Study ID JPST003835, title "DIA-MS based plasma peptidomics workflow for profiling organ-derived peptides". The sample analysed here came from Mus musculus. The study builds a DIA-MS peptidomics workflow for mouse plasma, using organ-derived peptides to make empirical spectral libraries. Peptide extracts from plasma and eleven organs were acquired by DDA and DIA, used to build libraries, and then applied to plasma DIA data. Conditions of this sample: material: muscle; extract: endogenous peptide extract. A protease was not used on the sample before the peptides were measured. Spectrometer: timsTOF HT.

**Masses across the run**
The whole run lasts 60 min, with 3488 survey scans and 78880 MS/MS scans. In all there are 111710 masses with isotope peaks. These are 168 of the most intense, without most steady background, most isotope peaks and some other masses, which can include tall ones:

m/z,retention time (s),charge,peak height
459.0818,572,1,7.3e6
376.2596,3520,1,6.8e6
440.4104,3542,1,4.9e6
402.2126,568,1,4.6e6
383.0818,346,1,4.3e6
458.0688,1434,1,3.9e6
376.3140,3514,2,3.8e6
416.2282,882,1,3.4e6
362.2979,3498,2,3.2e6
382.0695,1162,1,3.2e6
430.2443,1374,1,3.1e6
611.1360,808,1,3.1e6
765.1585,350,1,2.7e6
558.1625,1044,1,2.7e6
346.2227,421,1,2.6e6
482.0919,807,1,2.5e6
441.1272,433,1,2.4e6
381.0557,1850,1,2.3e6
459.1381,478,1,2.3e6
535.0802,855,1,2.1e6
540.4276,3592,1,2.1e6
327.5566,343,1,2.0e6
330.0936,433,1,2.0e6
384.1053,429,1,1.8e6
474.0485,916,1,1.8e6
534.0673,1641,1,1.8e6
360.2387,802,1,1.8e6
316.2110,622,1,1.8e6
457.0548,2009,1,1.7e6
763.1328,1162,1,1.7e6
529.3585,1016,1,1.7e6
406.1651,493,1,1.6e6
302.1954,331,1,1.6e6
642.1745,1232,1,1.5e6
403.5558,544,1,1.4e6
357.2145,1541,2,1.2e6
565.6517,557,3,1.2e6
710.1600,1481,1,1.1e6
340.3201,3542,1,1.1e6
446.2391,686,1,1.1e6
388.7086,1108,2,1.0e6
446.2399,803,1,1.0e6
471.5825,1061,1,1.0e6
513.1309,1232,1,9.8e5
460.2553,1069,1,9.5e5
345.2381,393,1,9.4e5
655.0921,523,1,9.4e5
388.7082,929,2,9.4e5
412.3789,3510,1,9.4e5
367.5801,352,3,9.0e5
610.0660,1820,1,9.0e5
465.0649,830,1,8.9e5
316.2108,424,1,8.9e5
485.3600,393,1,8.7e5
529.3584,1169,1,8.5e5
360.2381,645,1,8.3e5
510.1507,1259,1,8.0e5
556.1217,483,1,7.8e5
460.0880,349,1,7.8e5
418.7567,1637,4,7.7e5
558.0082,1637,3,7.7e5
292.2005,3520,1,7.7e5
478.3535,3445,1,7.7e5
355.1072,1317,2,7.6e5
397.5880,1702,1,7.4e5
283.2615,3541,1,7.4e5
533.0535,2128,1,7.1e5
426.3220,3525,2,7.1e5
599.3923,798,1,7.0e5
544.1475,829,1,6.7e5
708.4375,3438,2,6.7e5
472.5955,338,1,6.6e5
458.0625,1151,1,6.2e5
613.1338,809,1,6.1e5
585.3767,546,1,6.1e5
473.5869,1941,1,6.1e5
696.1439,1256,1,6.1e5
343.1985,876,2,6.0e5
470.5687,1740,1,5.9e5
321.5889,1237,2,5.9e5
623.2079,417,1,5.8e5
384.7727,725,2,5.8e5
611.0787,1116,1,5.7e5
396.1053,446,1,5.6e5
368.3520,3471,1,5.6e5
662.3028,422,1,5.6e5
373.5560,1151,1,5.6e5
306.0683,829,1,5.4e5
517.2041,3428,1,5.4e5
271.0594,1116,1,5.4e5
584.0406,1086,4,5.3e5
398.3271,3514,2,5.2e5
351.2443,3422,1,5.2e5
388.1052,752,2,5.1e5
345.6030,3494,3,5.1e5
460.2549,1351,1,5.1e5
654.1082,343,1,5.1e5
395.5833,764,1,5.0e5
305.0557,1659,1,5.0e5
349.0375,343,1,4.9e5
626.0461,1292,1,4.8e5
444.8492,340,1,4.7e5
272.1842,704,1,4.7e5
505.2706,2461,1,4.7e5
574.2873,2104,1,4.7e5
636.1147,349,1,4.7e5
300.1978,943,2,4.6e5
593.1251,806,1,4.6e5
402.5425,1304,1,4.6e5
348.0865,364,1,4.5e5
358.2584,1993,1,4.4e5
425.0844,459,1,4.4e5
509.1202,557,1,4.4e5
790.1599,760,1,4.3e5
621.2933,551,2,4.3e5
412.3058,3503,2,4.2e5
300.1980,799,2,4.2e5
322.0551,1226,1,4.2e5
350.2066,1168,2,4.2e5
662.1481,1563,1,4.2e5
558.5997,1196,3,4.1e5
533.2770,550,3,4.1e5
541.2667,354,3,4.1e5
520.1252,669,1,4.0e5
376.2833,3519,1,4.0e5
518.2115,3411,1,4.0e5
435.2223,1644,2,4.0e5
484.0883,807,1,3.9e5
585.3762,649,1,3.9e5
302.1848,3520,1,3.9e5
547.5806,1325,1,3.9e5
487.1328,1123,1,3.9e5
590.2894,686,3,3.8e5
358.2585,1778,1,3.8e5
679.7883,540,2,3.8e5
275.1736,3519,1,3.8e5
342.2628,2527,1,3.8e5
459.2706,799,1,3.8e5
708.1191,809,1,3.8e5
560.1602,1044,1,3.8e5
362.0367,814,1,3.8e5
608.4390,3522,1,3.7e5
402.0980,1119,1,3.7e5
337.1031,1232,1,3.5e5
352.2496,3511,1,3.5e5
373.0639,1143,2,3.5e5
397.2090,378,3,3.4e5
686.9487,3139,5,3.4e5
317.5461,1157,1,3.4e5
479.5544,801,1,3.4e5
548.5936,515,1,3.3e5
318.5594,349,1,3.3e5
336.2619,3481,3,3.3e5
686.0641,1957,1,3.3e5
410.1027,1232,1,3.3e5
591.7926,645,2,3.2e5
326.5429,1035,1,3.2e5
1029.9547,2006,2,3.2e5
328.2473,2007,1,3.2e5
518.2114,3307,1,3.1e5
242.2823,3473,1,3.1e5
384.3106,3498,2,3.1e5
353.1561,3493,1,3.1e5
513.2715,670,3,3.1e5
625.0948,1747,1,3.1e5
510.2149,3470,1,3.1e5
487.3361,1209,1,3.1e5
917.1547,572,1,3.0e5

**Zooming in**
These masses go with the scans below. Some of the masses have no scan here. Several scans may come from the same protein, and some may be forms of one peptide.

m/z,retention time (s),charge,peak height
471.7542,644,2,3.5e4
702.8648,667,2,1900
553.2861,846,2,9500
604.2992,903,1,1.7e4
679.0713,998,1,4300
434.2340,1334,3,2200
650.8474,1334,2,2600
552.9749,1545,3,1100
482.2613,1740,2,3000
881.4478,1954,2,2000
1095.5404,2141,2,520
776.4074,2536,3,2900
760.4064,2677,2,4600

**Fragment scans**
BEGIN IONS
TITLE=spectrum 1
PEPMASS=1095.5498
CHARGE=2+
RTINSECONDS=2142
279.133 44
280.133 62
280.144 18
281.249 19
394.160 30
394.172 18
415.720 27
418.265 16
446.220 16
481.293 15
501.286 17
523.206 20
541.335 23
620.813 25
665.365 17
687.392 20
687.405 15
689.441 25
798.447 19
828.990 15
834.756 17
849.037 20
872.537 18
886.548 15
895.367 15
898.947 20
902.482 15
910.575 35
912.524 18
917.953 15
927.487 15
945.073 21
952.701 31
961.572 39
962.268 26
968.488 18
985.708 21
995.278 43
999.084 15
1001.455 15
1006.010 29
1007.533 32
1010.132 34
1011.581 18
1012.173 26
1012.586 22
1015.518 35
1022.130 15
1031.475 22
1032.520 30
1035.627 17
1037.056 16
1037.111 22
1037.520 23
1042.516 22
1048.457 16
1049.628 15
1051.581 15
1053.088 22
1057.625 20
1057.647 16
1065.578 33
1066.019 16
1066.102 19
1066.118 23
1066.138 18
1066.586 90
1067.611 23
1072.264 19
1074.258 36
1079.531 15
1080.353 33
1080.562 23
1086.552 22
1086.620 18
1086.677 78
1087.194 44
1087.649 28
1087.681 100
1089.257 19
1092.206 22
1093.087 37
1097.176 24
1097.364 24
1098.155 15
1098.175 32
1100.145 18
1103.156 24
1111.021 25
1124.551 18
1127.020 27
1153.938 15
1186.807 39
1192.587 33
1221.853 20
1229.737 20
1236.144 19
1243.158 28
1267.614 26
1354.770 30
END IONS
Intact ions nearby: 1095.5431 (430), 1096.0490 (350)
Best match: VEEAKQILVGDIGDTVEDPY
Certainty: probable
Protein: Cofilin-2 (Cfl2, P45591)
Fragment annotation: 279.133 -> y2, 394.160 -> y3, 523.206 -> y4, 798.447 -> b7, 895.367 -> y8, 1067.611 -> b10, 1086.552 -> precursor-H2O^2

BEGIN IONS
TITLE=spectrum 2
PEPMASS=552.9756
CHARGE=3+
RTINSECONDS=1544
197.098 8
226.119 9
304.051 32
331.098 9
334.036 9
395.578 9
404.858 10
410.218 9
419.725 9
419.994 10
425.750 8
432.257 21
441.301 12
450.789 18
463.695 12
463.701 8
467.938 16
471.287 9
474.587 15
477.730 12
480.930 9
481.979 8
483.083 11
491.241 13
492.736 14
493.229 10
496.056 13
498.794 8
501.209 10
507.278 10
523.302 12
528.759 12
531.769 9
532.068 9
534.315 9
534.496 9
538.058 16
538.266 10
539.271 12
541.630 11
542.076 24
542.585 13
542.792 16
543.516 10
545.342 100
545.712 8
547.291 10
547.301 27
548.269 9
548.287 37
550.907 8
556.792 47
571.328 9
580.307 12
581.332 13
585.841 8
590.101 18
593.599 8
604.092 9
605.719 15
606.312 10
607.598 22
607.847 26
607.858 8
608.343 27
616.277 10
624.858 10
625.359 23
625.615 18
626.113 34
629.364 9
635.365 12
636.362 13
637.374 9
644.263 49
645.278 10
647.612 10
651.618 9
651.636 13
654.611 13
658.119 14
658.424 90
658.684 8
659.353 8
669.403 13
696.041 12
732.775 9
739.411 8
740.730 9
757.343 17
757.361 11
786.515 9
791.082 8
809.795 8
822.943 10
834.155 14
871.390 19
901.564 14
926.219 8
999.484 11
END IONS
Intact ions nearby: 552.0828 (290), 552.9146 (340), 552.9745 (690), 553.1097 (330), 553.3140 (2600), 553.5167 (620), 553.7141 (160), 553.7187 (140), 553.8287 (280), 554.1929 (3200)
Best match: RNDEELNKLLGRVT
Certainty: secure
Protein: Histone H2A type 1-B (H2ac4, C0HKE1) (or a close relative)
Fragment annotation: 432.257 -> y4, 450.789 -> y8^2, 491.241 -> b8-H2O^2, 545.342 -> y5, 547.301 -> precursor-NH3^3, 548.269 -> b9-NH3^2, 556.792 -> b9^2, 636.362 -> y11^2, 644.263 -> b5, 658.424 -> y6, 757.343 -> b6, 786.515 -> y7, 871.390 -> b7, 999.484 -> b8

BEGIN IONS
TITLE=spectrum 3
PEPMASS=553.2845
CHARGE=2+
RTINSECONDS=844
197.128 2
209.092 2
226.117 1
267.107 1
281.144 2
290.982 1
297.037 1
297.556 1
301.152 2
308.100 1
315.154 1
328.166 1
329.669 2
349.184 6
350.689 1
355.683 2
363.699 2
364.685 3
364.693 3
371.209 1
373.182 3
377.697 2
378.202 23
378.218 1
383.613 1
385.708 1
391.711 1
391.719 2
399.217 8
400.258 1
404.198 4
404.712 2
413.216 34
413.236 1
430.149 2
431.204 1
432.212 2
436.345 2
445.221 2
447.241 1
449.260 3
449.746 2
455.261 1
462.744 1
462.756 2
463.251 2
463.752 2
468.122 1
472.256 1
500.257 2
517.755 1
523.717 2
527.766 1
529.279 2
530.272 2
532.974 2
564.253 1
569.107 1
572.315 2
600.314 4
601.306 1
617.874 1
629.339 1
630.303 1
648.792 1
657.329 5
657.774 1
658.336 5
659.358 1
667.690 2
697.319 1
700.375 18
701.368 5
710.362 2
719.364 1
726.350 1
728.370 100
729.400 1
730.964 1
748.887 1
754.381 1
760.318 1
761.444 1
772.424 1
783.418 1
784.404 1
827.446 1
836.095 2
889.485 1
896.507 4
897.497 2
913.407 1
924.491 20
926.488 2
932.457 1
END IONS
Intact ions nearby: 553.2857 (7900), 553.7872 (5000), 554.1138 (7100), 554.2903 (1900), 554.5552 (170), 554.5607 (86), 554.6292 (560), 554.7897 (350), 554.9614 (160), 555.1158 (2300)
Best match: SERVGAGAPVY
Certainty: secure
Protein: Histone H2A type 1-B (H2ac4, C0HKE1) (or a close relative)
Fragment annotation: 197.128 -> int(PV), 226.117 -> int(GAP), 355.683 -> b8-H2O^2, 364.685 -> b8^2, 373.182 -> b3, 378.202 -> y3, 413.216 -> b9^2, 462.744 -> b10^2, 472.256 -> b4, 529.279 -> b5, 572.315 -> a6, 600.314 -> b6, 629.339 -> a7, 657.329 -> b7, 700.375 -> a8, 710.362 -> b8-H2O, 728.370 -> b8, 889.485 -> y9, 924.491 -> b10

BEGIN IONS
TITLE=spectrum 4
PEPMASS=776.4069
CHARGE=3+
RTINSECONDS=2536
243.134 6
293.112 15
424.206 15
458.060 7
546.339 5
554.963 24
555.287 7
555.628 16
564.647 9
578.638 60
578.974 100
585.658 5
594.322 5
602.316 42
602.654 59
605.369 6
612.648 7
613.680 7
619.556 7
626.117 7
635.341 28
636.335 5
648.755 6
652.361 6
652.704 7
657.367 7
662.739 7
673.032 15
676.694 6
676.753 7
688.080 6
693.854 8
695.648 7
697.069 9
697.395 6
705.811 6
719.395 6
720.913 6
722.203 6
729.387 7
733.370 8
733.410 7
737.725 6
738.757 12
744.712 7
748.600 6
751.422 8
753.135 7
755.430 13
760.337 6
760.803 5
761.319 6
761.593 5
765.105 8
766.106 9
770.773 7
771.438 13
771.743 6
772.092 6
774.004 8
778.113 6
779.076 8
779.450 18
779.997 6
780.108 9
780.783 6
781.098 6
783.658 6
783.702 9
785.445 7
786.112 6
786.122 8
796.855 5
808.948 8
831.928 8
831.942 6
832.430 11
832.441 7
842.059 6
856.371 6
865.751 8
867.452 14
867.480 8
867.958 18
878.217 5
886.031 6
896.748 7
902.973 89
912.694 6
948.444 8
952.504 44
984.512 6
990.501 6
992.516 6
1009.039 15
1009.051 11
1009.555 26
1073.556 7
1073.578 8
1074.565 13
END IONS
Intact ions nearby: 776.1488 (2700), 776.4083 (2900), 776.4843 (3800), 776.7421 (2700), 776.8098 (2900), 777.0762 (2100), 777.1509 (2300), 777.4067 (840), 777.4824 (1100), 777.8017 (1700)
Best match: KGNYSERVGAGAPVYLAAVLEY
Certainty: probable
Protein: Histone H2A type 1-B (H2ac4, C0HKE1) (or a close relative)
Fragment annotation: 293.112 -> y2-H2O, 424.206 -> y3, 594.322 -> y5, 693.854 -> b14^2, 831.928 -> b16^2, 832.430 -> b16^2 M+1, 867.452 -> b17^2, 867.958 -> b17^2 M+1, 902.973 -> b18^2, 952.504 -> b19^2, 1009.051 -> b20^2, 1073.578 -> b21^2

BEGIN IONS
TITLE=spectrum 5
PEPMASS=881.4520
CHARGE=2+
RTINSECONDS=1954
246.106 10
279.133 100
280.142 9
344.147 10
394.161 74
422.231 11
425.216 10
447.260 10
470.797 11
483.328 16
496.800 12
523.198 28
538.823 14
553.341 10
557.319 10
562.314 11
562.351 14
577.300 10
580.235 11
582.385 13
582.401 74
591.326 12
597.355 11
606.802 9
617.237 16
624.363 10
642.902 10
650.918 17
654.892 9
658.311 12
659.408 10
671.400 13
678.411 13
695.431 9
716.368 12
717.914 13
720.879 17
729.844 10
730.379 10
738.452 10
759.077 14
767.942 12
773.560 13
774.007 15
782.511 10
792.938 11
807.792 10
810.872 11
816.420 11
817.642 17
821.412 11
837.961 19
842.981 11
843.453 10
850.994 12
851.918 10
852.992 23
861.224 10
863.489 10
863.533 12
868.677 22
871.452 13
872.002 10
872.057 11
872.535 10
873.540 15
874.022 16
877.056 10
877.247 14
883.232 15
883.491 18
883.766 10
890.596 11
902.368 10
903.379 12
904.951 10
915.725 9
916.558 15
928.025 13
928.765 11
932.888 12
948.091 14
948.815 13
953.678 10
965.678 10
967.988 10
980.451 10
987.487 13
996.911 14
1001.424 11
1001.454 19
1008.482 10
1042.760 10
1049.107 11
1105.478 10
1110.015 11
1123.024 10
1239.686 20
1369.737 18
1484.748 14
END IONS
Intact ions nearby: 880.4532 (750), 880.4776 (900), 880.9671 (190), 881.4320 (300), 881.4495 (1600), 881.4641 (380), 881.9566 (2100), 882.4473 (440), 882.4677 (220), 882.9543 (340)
Against scan 1, the neutral mass is about 428.20 Da lighter. Recurring here: scan 1's y2, y3 and y4.
Best match: KQILVGDIGDTVEDPY
Certainty: probable
Protein: Cofilin-2 (Cfl2, P45591)
Fragment annotation: 279.133 -> y2, 344.147 -> int(VED), 394.161 -> y3, 483.328 -> b4, 523.198 -> y4, 562.314 -> b11-NH3^2, 582.401 -> b5, 1105.478 -> y10-H2O, 1239.686 -> b12

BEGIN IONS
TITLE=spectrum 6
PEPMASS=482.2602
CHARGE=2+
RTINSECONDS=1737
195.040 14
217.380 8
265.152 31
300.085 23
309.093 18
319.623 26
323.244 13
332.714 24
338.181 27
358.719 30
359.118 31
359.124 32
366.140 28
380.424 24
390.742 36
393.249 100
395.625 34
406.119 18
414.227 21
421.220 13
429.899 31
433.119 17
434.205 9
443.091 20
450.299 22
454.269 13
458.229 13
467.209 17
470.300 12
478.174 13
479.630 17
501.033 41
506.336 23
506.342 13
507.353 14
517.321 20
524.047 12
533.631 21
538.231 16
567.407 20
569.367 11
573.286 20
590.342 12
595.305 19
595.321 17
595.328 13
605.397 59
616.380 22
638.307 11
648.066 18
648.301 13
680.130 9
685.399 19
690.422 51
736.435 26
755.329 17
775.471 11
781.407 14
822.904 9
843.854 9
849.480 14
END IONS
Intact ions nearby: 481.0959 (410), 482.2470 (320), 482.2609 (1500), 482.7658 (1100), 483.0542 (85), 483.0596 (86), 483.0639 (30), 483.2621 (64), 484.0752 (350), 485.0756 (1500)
Best match: NDEVIKVF
Certainty: probable
Protein: Cofilin-2 (Cfl2, P45591)
Fragment annotation: 265.152 -> y2, 358.719 -> y6-H2O^2, 359.118 -> b3, 393.249 -> y3, 506.336 -> y4, 605.397 -> y5, 781.407 -> b7-NH3, 849.480 -> y7

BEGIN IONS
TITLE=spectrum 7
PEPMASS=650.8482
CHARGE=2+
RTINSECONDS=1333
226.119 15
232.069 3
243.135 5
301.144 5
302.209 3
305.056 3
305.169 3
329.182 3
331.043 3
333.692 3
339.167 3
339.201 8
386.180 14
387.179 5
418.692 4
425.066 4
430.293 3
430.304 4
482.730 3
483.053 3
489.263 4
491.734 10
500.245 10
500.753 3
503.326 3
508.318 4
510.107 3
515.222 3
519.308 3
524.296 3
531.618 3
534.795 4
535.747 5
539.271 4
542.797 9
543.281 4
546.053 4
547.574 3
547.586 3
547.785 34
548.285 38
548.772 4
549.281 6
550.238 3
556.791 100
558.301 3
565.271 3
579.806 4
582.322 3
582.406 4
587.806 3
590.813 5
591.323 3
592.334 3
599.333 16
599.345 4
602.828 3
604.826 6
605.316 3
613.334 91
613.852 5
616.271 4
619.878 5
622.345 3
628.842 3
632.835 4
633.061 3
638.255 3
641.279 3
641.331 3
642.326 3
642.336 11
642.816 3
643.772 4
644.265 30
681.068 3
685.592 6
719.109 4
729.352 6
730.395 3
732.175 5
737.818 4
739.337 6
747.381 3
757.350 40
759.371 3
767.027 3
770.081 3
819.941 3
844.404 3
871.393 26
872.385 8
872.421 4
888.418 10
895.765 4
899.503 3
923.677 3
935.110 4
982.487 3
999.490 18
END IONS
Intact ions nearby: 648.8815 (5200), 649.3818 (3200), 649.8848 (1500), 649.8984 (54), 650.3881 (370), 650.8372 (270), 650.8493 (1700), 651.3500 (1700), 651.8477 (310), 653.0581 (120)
Against scan 2, the neutral mass is about 356.22 Da lighter. The peaks in common include scan 2's b5, b6, b7, b8 and b9^2. Moved by the same mass: that scan's y6 to 302.209 (y3 here).
Best match: RNDEELNKLLG
Certainty: secure
Protein: Histone H2A type 1-B (H2ac4, C0HKE1) (or a close relative)
Fragment annotation: 243.135 -> int(EL), 302.209 -> y3, 386.180 -> b3, 430.304 -> y4, 491.734 -> b8-NH3^2, 500.245 -> b8^2, 515.222 -> b4, 547.785 -> b9-H2O^2, 548.285 -> b9-H2O^2 M+1, 556.791 -> b9^2, 613.334 -> b10^2, 616.271 -> a5, 642.336 -> precursor-NH3^2, 644.265 -> b5, 729.352 -> a6, 739.337 -> b6-H2O, 757.350 -> b6, 871.393 -> b7, 999.490 -> b8

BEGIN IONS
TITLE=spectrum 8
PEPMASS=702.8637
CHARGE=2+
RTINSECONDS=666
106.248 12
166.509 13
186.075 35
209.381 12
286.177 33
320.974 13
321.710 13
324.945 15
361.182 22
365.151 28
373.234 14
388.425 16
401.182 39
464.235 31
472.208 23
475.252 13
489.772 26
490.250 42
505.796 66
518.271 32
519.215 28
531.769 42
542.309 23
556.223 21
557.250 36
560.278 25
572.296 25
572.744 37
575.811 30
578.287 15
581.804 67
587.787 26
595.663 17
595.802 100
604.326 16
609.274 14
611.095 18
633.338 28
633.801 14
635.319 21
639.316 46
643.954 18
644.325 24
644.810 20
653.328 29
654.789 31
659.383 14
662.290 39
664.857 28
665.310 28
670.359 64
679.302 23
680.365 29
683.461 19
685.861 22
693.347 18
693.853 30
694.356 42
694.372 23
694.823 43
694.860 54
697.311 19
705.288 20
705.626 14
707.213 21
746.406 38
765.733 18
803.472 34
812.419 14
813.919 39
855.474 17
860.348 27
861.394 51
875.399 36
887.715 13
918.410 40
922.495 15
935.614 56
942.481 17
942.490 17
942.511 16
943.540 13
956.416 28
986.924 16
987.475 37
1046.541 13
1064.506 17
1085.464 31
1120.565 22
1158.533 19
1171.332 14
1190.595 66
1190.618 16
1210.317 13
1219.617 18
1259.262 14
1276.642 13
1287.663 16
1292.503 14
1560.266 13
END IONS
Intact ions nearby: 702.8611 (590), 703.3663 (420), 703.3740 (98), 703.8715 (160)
Best match: KGNYSERVGAGAPV
Certainty: secure
Protein: Histone H2A type 1-B (H2ac4, C0HKE1) (or a close relative)
Fragment annotation: 286.177 -> y3, 531.769 -> b10^2, 560.278 -> b11^2, 595.802 -> b12^2, 635.319 -> b13-H2O^2, 644.325 -> b13^2, 662.290 -> b6-NH3, 679.302 -> b6, 693.853 -> precursor-H2O^2, 694.356 -> precursor-NH3^2, 694.860 -> precursor-NH3^2 M+1, 855.474 -> y9, 942.490 -> y10, 1190.595 -> b12, 1219.617 -> y12, 1276.642 -> y13, 1287.663 -> b13

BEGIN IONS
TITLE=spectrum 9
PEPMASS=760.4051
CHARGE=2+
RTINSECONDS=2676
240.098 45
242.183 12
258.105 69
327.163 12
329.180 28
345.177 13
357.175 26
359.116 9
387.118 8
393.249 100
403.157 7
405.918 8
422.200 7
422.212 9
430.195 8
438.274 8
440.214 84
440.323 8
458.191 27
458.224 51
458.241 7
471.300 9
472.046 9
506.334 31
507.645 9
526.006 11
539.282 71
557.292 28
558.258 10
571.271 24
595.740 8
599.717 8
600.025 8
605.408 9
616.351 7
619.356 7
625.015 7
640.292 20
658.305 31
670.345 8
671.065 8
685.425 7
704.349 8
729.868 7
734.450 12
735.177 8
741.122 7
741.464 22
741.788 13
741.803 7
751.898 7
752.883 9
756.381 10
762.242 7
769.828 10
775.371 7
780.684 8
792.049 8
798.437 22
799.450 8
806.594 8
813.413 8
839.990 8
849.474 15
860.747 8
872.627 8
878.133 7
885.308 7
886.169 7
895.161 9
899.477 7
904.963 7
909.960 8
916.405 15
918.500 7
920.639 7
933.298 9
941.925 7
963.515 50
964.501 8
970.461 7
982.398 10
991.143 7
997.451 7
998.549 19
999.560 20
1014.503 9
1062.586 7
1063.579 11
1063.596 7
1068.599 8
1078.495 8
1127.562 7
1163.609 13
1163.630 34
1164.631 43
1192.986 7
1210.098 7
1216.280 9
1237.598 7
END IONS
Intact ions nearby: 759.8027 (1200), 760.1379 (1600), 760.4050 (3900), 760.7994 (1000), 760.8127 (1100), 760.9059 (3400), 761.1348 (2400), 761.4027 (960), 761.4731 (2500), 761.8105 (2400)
Compared with scan 6, this peptide measures about 556.29 Da heavier. Recurring here: that scan's y3, y4, y5 and y7.
Best match: (+42.01)-ASGVTVNDEVIKVF
Certainty: secure
Protein: Cofilin-2 (Cfl2, P45591)
Fragment annotation: 240.098 -> b3-H2O, 258.105 -> b3, 329.180 -> a4, 345.177 -> int(SGVT), 357.175 -> b4, 393.249 -> y3, 430.195 -> int(TVND), 440.214 -> b5-H2O, 440.323 -> int(VIKV), 458.191 -> int(VNDE), 458.224 -> b5, 506.334 -> y4, 539.282 -> b6-H2O, 557.292 -> b6, 605.408 -> y5, 734.450 -> y6, 751.898 -> precursor-NH3^2, 849.474 -> y7, 963.515 -> y8, 997.451 -> b10-NH3, 1062.586 -> y9, 1063.596 -> y9 M+1, 1127.562 -> b11, 1163.630 -> y10, 1164.631 -> y10 M+1

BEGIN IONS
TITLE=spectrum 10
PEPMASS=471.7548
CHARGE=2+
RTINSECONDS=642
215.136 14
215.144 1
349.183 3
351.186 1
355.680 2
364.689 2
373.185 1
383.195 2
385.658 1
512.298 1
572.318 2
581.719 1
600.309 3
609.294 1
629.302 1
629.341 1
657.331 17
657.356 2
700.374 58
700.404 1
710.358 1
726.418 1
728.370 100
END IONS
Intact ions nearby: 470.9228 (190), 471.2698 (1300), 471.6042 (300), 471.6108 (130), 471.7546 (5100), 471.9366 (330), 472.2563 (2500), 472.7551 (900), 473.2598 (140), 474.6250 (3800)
Against scan 3, this peptide measures about 163.06 Da lighter. Shared peaks include scan 3's b3, b6, b7, b8 and b8^2. Shifted by that mass: that scan's y3 to 215.136 (y2 here), y9 to 726.418 (y8 here).
Best match: SERVGAGAPV
Certainty: secure
Protein: Histone H2A type 1-B (H2ac4, C0HKE1) (or a close relative)
Fragment annotation: 215.136 -> y2, 355.680 -> b8-H2O^2, 364.689 -> b8^2, 373.185 -> b3, 572.318 -> a6, 600.309 -> b6, 657.331 -> b7, 700.374 -> a8, 710.358 -> b8-H2O, 726.418 -> y8, 728.370 -> b8

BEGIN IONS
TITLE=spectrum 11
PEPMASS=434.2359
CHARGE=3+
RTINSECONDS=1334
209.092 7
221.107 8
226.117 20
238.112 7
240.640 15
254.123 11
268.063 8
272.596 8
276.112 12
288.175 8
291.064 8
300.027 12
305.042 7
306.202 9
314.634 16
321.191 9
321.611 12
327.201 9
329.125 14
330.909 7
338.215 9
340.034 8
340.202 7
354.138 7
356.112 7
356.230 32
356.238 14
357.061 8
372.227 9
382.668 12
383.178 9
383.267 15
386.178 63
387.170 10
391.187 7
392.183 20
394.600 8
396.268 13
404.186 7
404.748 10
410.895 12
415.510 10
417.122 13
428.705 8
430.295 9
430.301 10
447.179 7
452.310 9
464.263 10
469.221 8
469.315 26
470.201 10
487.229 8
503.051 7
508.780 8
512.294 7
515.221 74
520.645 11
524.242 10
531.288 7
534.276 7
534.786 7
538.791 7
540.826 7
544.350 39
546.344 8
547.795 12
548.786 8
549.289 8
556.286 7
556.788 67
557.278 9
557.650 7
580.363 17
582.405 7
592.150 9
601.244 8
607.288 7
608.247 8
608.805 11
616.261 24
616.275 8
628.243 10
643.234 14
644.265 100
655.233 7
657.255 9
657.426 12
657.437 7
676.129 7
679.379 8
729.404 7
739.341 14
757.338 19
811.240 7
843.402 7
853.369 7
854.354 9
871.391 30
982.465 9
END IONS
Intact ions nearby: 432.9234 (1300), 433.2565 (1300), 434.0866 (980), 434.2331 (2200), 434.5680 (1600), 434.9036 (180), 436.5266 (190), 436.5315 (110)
Same neutral mass as scan 7, in a different charge state and at about the same time. Shared peaks include scan 7's b3, b4, b5, b6, b7, b9^2 and y4.
Best match: RNDEELNKLLG
Certainty: secure
Protein: Histone H2A type 1-B (H2ac4, C0HKE1) (or a close relative)
Fragment annotation: 254.123 -> b2-NH3, 356.230 -> int(LNK), 386.178 -> b3, 430.301 -> y4, 469.315 -> int(LNKL), 487.229 -> a4, 515.221 -> b4, 544.350 -> y5, 556.788 -> b9^2, 644.265 -> b5, 657.426 -> y6, 739.341 -> b6-H2O, 757.338 -> b6, 853.369 -> b7-H2O, 854.354 -> b7-NH3, 871.391 -> b7, 982.465 -> b8-NH3

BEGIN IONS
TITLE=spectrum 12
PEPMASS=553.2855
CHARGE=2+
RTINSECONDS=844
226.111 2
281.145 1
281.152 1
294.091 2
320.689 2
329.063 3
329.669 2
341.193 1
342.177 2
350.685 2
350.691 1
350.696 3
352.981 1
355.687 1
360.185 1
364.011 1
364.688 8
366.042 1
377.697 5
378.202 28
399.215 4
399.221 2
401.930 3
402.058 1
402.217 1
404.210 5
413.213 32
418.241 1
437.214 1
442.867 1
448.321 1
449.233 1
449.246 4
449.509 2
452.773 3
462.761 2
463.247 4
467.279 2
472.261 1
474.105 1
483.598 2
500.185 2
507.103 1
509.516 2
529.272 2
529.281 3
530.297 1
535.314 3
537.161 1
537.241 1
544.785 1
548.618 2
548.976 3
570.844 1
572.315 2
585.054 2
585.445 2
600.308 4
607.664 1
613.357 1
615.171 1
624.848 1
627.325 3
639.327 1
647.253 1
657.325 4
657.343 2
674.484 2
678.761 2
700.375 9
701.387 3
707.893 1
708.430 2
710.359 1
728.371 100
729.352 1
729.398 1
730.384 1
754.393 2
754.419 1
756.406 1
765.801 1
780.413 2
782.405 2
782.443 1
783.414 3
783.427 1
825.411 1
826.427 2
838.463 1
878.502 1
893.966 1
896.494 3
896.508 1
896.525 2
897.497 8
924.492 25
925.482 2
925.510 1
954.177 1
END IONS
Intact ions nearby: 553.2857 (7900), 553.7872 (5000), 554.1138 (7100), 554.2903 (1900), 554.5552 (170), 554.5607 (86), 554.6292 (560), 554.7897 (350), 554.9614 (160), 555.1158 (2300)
Same precursor as scan 3 and at about the same time. Recurring here: that scan's b5, b6, b7, b8, b8^2, b9^2, b10 and y3.
Best match: SERVGAGAPVY
Certainty: secure
Protein: Histone H2A type 1-B (H2ac4, C0HKE1) (or a close relative)
Fragment annotation: 281.152 -> y2, 355.687 -> b8-H2O^2, 364.688 -> b8^2, 378.202 -> y3, 404.210 -> b9-H2O^2, 413.213 -> b9^2, 449.246 -> y4, 529.272 -> b5, 572.315 -> a6, 600.308 -> b6, 639.327 -> b7-H2O, 657.325 -> b7, 700.375 -> a8, 710.359 -> b8-H2O, 728.371 -> b8, 825.411 -> b9, 896.494 -> a10, 924.492 -> b10

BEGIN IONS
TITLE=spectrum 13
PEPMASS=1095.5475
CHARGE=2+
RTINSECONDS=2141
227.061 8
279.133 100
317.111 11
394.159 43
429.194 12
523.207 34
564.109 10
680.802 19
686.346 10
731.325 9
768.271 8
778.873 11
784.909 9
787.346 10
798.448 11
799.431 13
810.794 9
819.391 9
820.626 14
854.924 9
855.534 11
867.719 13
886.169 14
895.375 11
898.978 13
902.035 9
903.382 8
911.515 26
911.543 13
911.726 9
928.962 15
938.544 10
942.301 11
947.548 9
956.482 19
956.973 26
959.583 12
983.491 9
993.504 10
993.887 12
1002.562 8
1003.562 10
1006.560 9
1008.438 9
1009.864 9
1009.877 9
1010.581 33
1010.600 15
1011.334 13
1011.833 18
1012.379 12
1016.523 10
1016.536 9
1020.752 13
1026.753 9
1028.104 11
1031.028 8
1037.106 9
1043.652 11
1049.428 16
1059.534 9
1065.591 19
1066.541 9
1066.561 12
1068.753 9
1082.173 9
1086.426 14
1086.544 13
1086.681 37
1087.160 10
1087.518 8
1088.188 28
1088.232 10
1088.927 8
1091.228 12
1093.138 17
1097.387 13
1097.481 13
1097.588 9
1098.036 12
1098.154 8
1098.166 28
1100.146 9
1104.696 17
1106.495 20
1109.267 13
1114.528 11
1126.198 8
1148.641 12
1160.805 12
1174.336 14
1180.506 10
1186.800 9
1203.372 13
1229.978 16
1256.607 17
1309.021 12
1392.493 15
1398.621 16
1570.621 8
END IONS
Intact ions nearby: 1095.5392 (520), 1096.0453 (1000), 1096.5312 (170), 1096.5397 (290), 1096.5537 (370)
The same precursor as scan 1 and at about the same time. Shared peaks include scan 1's b7, y2, y3, y4 and y8.
Best match: VEEAKQILVGDIGDTVEDPY
Certainty: secure
Protein: Cofilin-2 (Cfl2, P45591)
Fragment annotation: 279.133 -> y2, 394.159 -> y3, 429.194 -> b4, 523.207 -> y4, 784.909 -> b15^2, 798.448 -> b7, 895.375 -> y8, 898.978 -> b17^2, 911.515 -> b8, 956.482 -> b18^2, 1008.438 -> y9, 1010.581 -> b9, 1086.544 -> precursor-H2O^2, 1180.506 -> y11

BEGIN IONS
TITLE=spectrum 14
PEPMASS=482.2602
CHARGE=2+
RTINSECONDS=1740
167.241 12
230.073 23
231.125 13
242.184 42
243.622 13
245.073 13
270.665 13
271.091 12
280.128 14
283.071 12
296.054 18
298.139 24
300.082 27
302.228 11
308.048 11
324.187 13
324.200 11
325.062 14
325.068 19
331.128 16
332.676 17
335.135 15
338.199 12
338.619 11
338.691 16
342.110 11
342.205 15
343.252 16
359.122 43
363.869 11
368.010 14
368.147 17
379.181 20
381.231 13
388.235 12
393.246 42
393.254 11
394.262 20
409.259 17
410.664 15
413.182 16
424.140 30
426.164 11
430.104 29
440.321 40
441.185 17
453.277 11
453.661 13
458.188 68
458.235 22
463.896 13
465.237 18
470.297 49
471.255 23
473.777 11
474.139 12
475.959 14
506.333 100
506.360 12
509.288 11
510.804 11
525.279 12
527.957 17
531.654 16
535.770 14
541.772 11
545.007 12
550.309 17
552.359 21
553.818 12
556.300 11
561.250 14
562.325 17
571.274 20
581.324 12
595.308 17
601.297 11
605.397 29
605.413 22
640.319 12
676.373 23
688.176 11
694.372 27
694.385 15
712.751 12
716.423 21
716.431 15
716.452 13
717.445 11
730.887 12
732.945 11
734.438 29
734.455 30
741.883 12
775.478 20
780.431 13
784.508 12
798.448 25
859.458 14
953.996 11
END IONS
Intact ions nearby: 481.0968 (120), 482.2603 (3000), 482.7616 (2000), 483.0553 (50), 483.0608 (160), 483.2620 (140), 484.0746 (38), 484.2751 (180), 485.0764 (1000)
The same precursor as scan 6 and at about the same time. Recurring here: that scan's b3, y3, y4 and y5.
Best match: NDEVIKVF
Certainty: secure
Protein: Cofilin-2 (Cfl2, P45591)
Fragment annotation: 230.073 -> b2, 331.128 -> a3, 342.205 -> int(EVI), 359.122 -> b3, 393.246 -> y3, 440.321 -> int(VIKV), 458.188 -> b4, 470.297 -> int(EVIK), 506.333 -> y4, 571.274 -> b5, 605.397 -> y5, 716.431 -> y6-H2O, 734.438 -> y6, 780.431 -> b7-H2O, 798.448 -> b7

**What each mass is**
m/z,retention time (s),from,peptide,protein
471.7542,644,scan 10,SERVGAGAPV,H2ac4 (or a close relative)
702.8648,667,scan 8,KGNYSERVGAGAPV,H2ac4 (or a close relative)
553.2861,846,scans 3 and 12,SERVGAGAPVY,H2ac4 (or a close relative)
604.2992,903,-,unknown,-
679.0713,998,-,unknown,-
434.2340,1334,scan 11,RNDEELNKLLG,H2ac4 (or a close relative)
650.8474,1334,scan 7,RNDEELNKLLG,H2ac4 (or a close relative)
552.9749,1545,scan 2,RNDEELNKLLGRVT,H2ac4 (or a close relative)
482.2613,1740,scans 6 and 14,NDEVIKVF,Cfl2
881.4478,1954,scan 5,KQILVGDIGDTVEDPY,Cfl2
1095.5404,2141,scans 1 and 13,VEEAKQILVGDIGDTVEDPY,Cfl2
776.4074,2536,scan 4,KGNYSERVGAGAPVYLAAVLEY,H2ac4 (or a close relative)
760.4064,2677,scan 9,(+42.01)-ASGVTVNDEVIKVF,Cfl2

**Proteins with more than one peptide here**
- Scans 1, 5, 6, 9, 13 and 14: 4 peptides of Cofilin-2 (Cfl2, P45591). These scans cover residues 2-15 and 49-68 of its 166 residues.
- Scans 2, 3, 4, 7, 8, 10, 11 and 12: 6 peptides of Histone H2A type 1-B (H2ac4, C0HKE1). These scans cover residues 37-58 and 89-102 of its 130 residues. Each could also come from a close relative.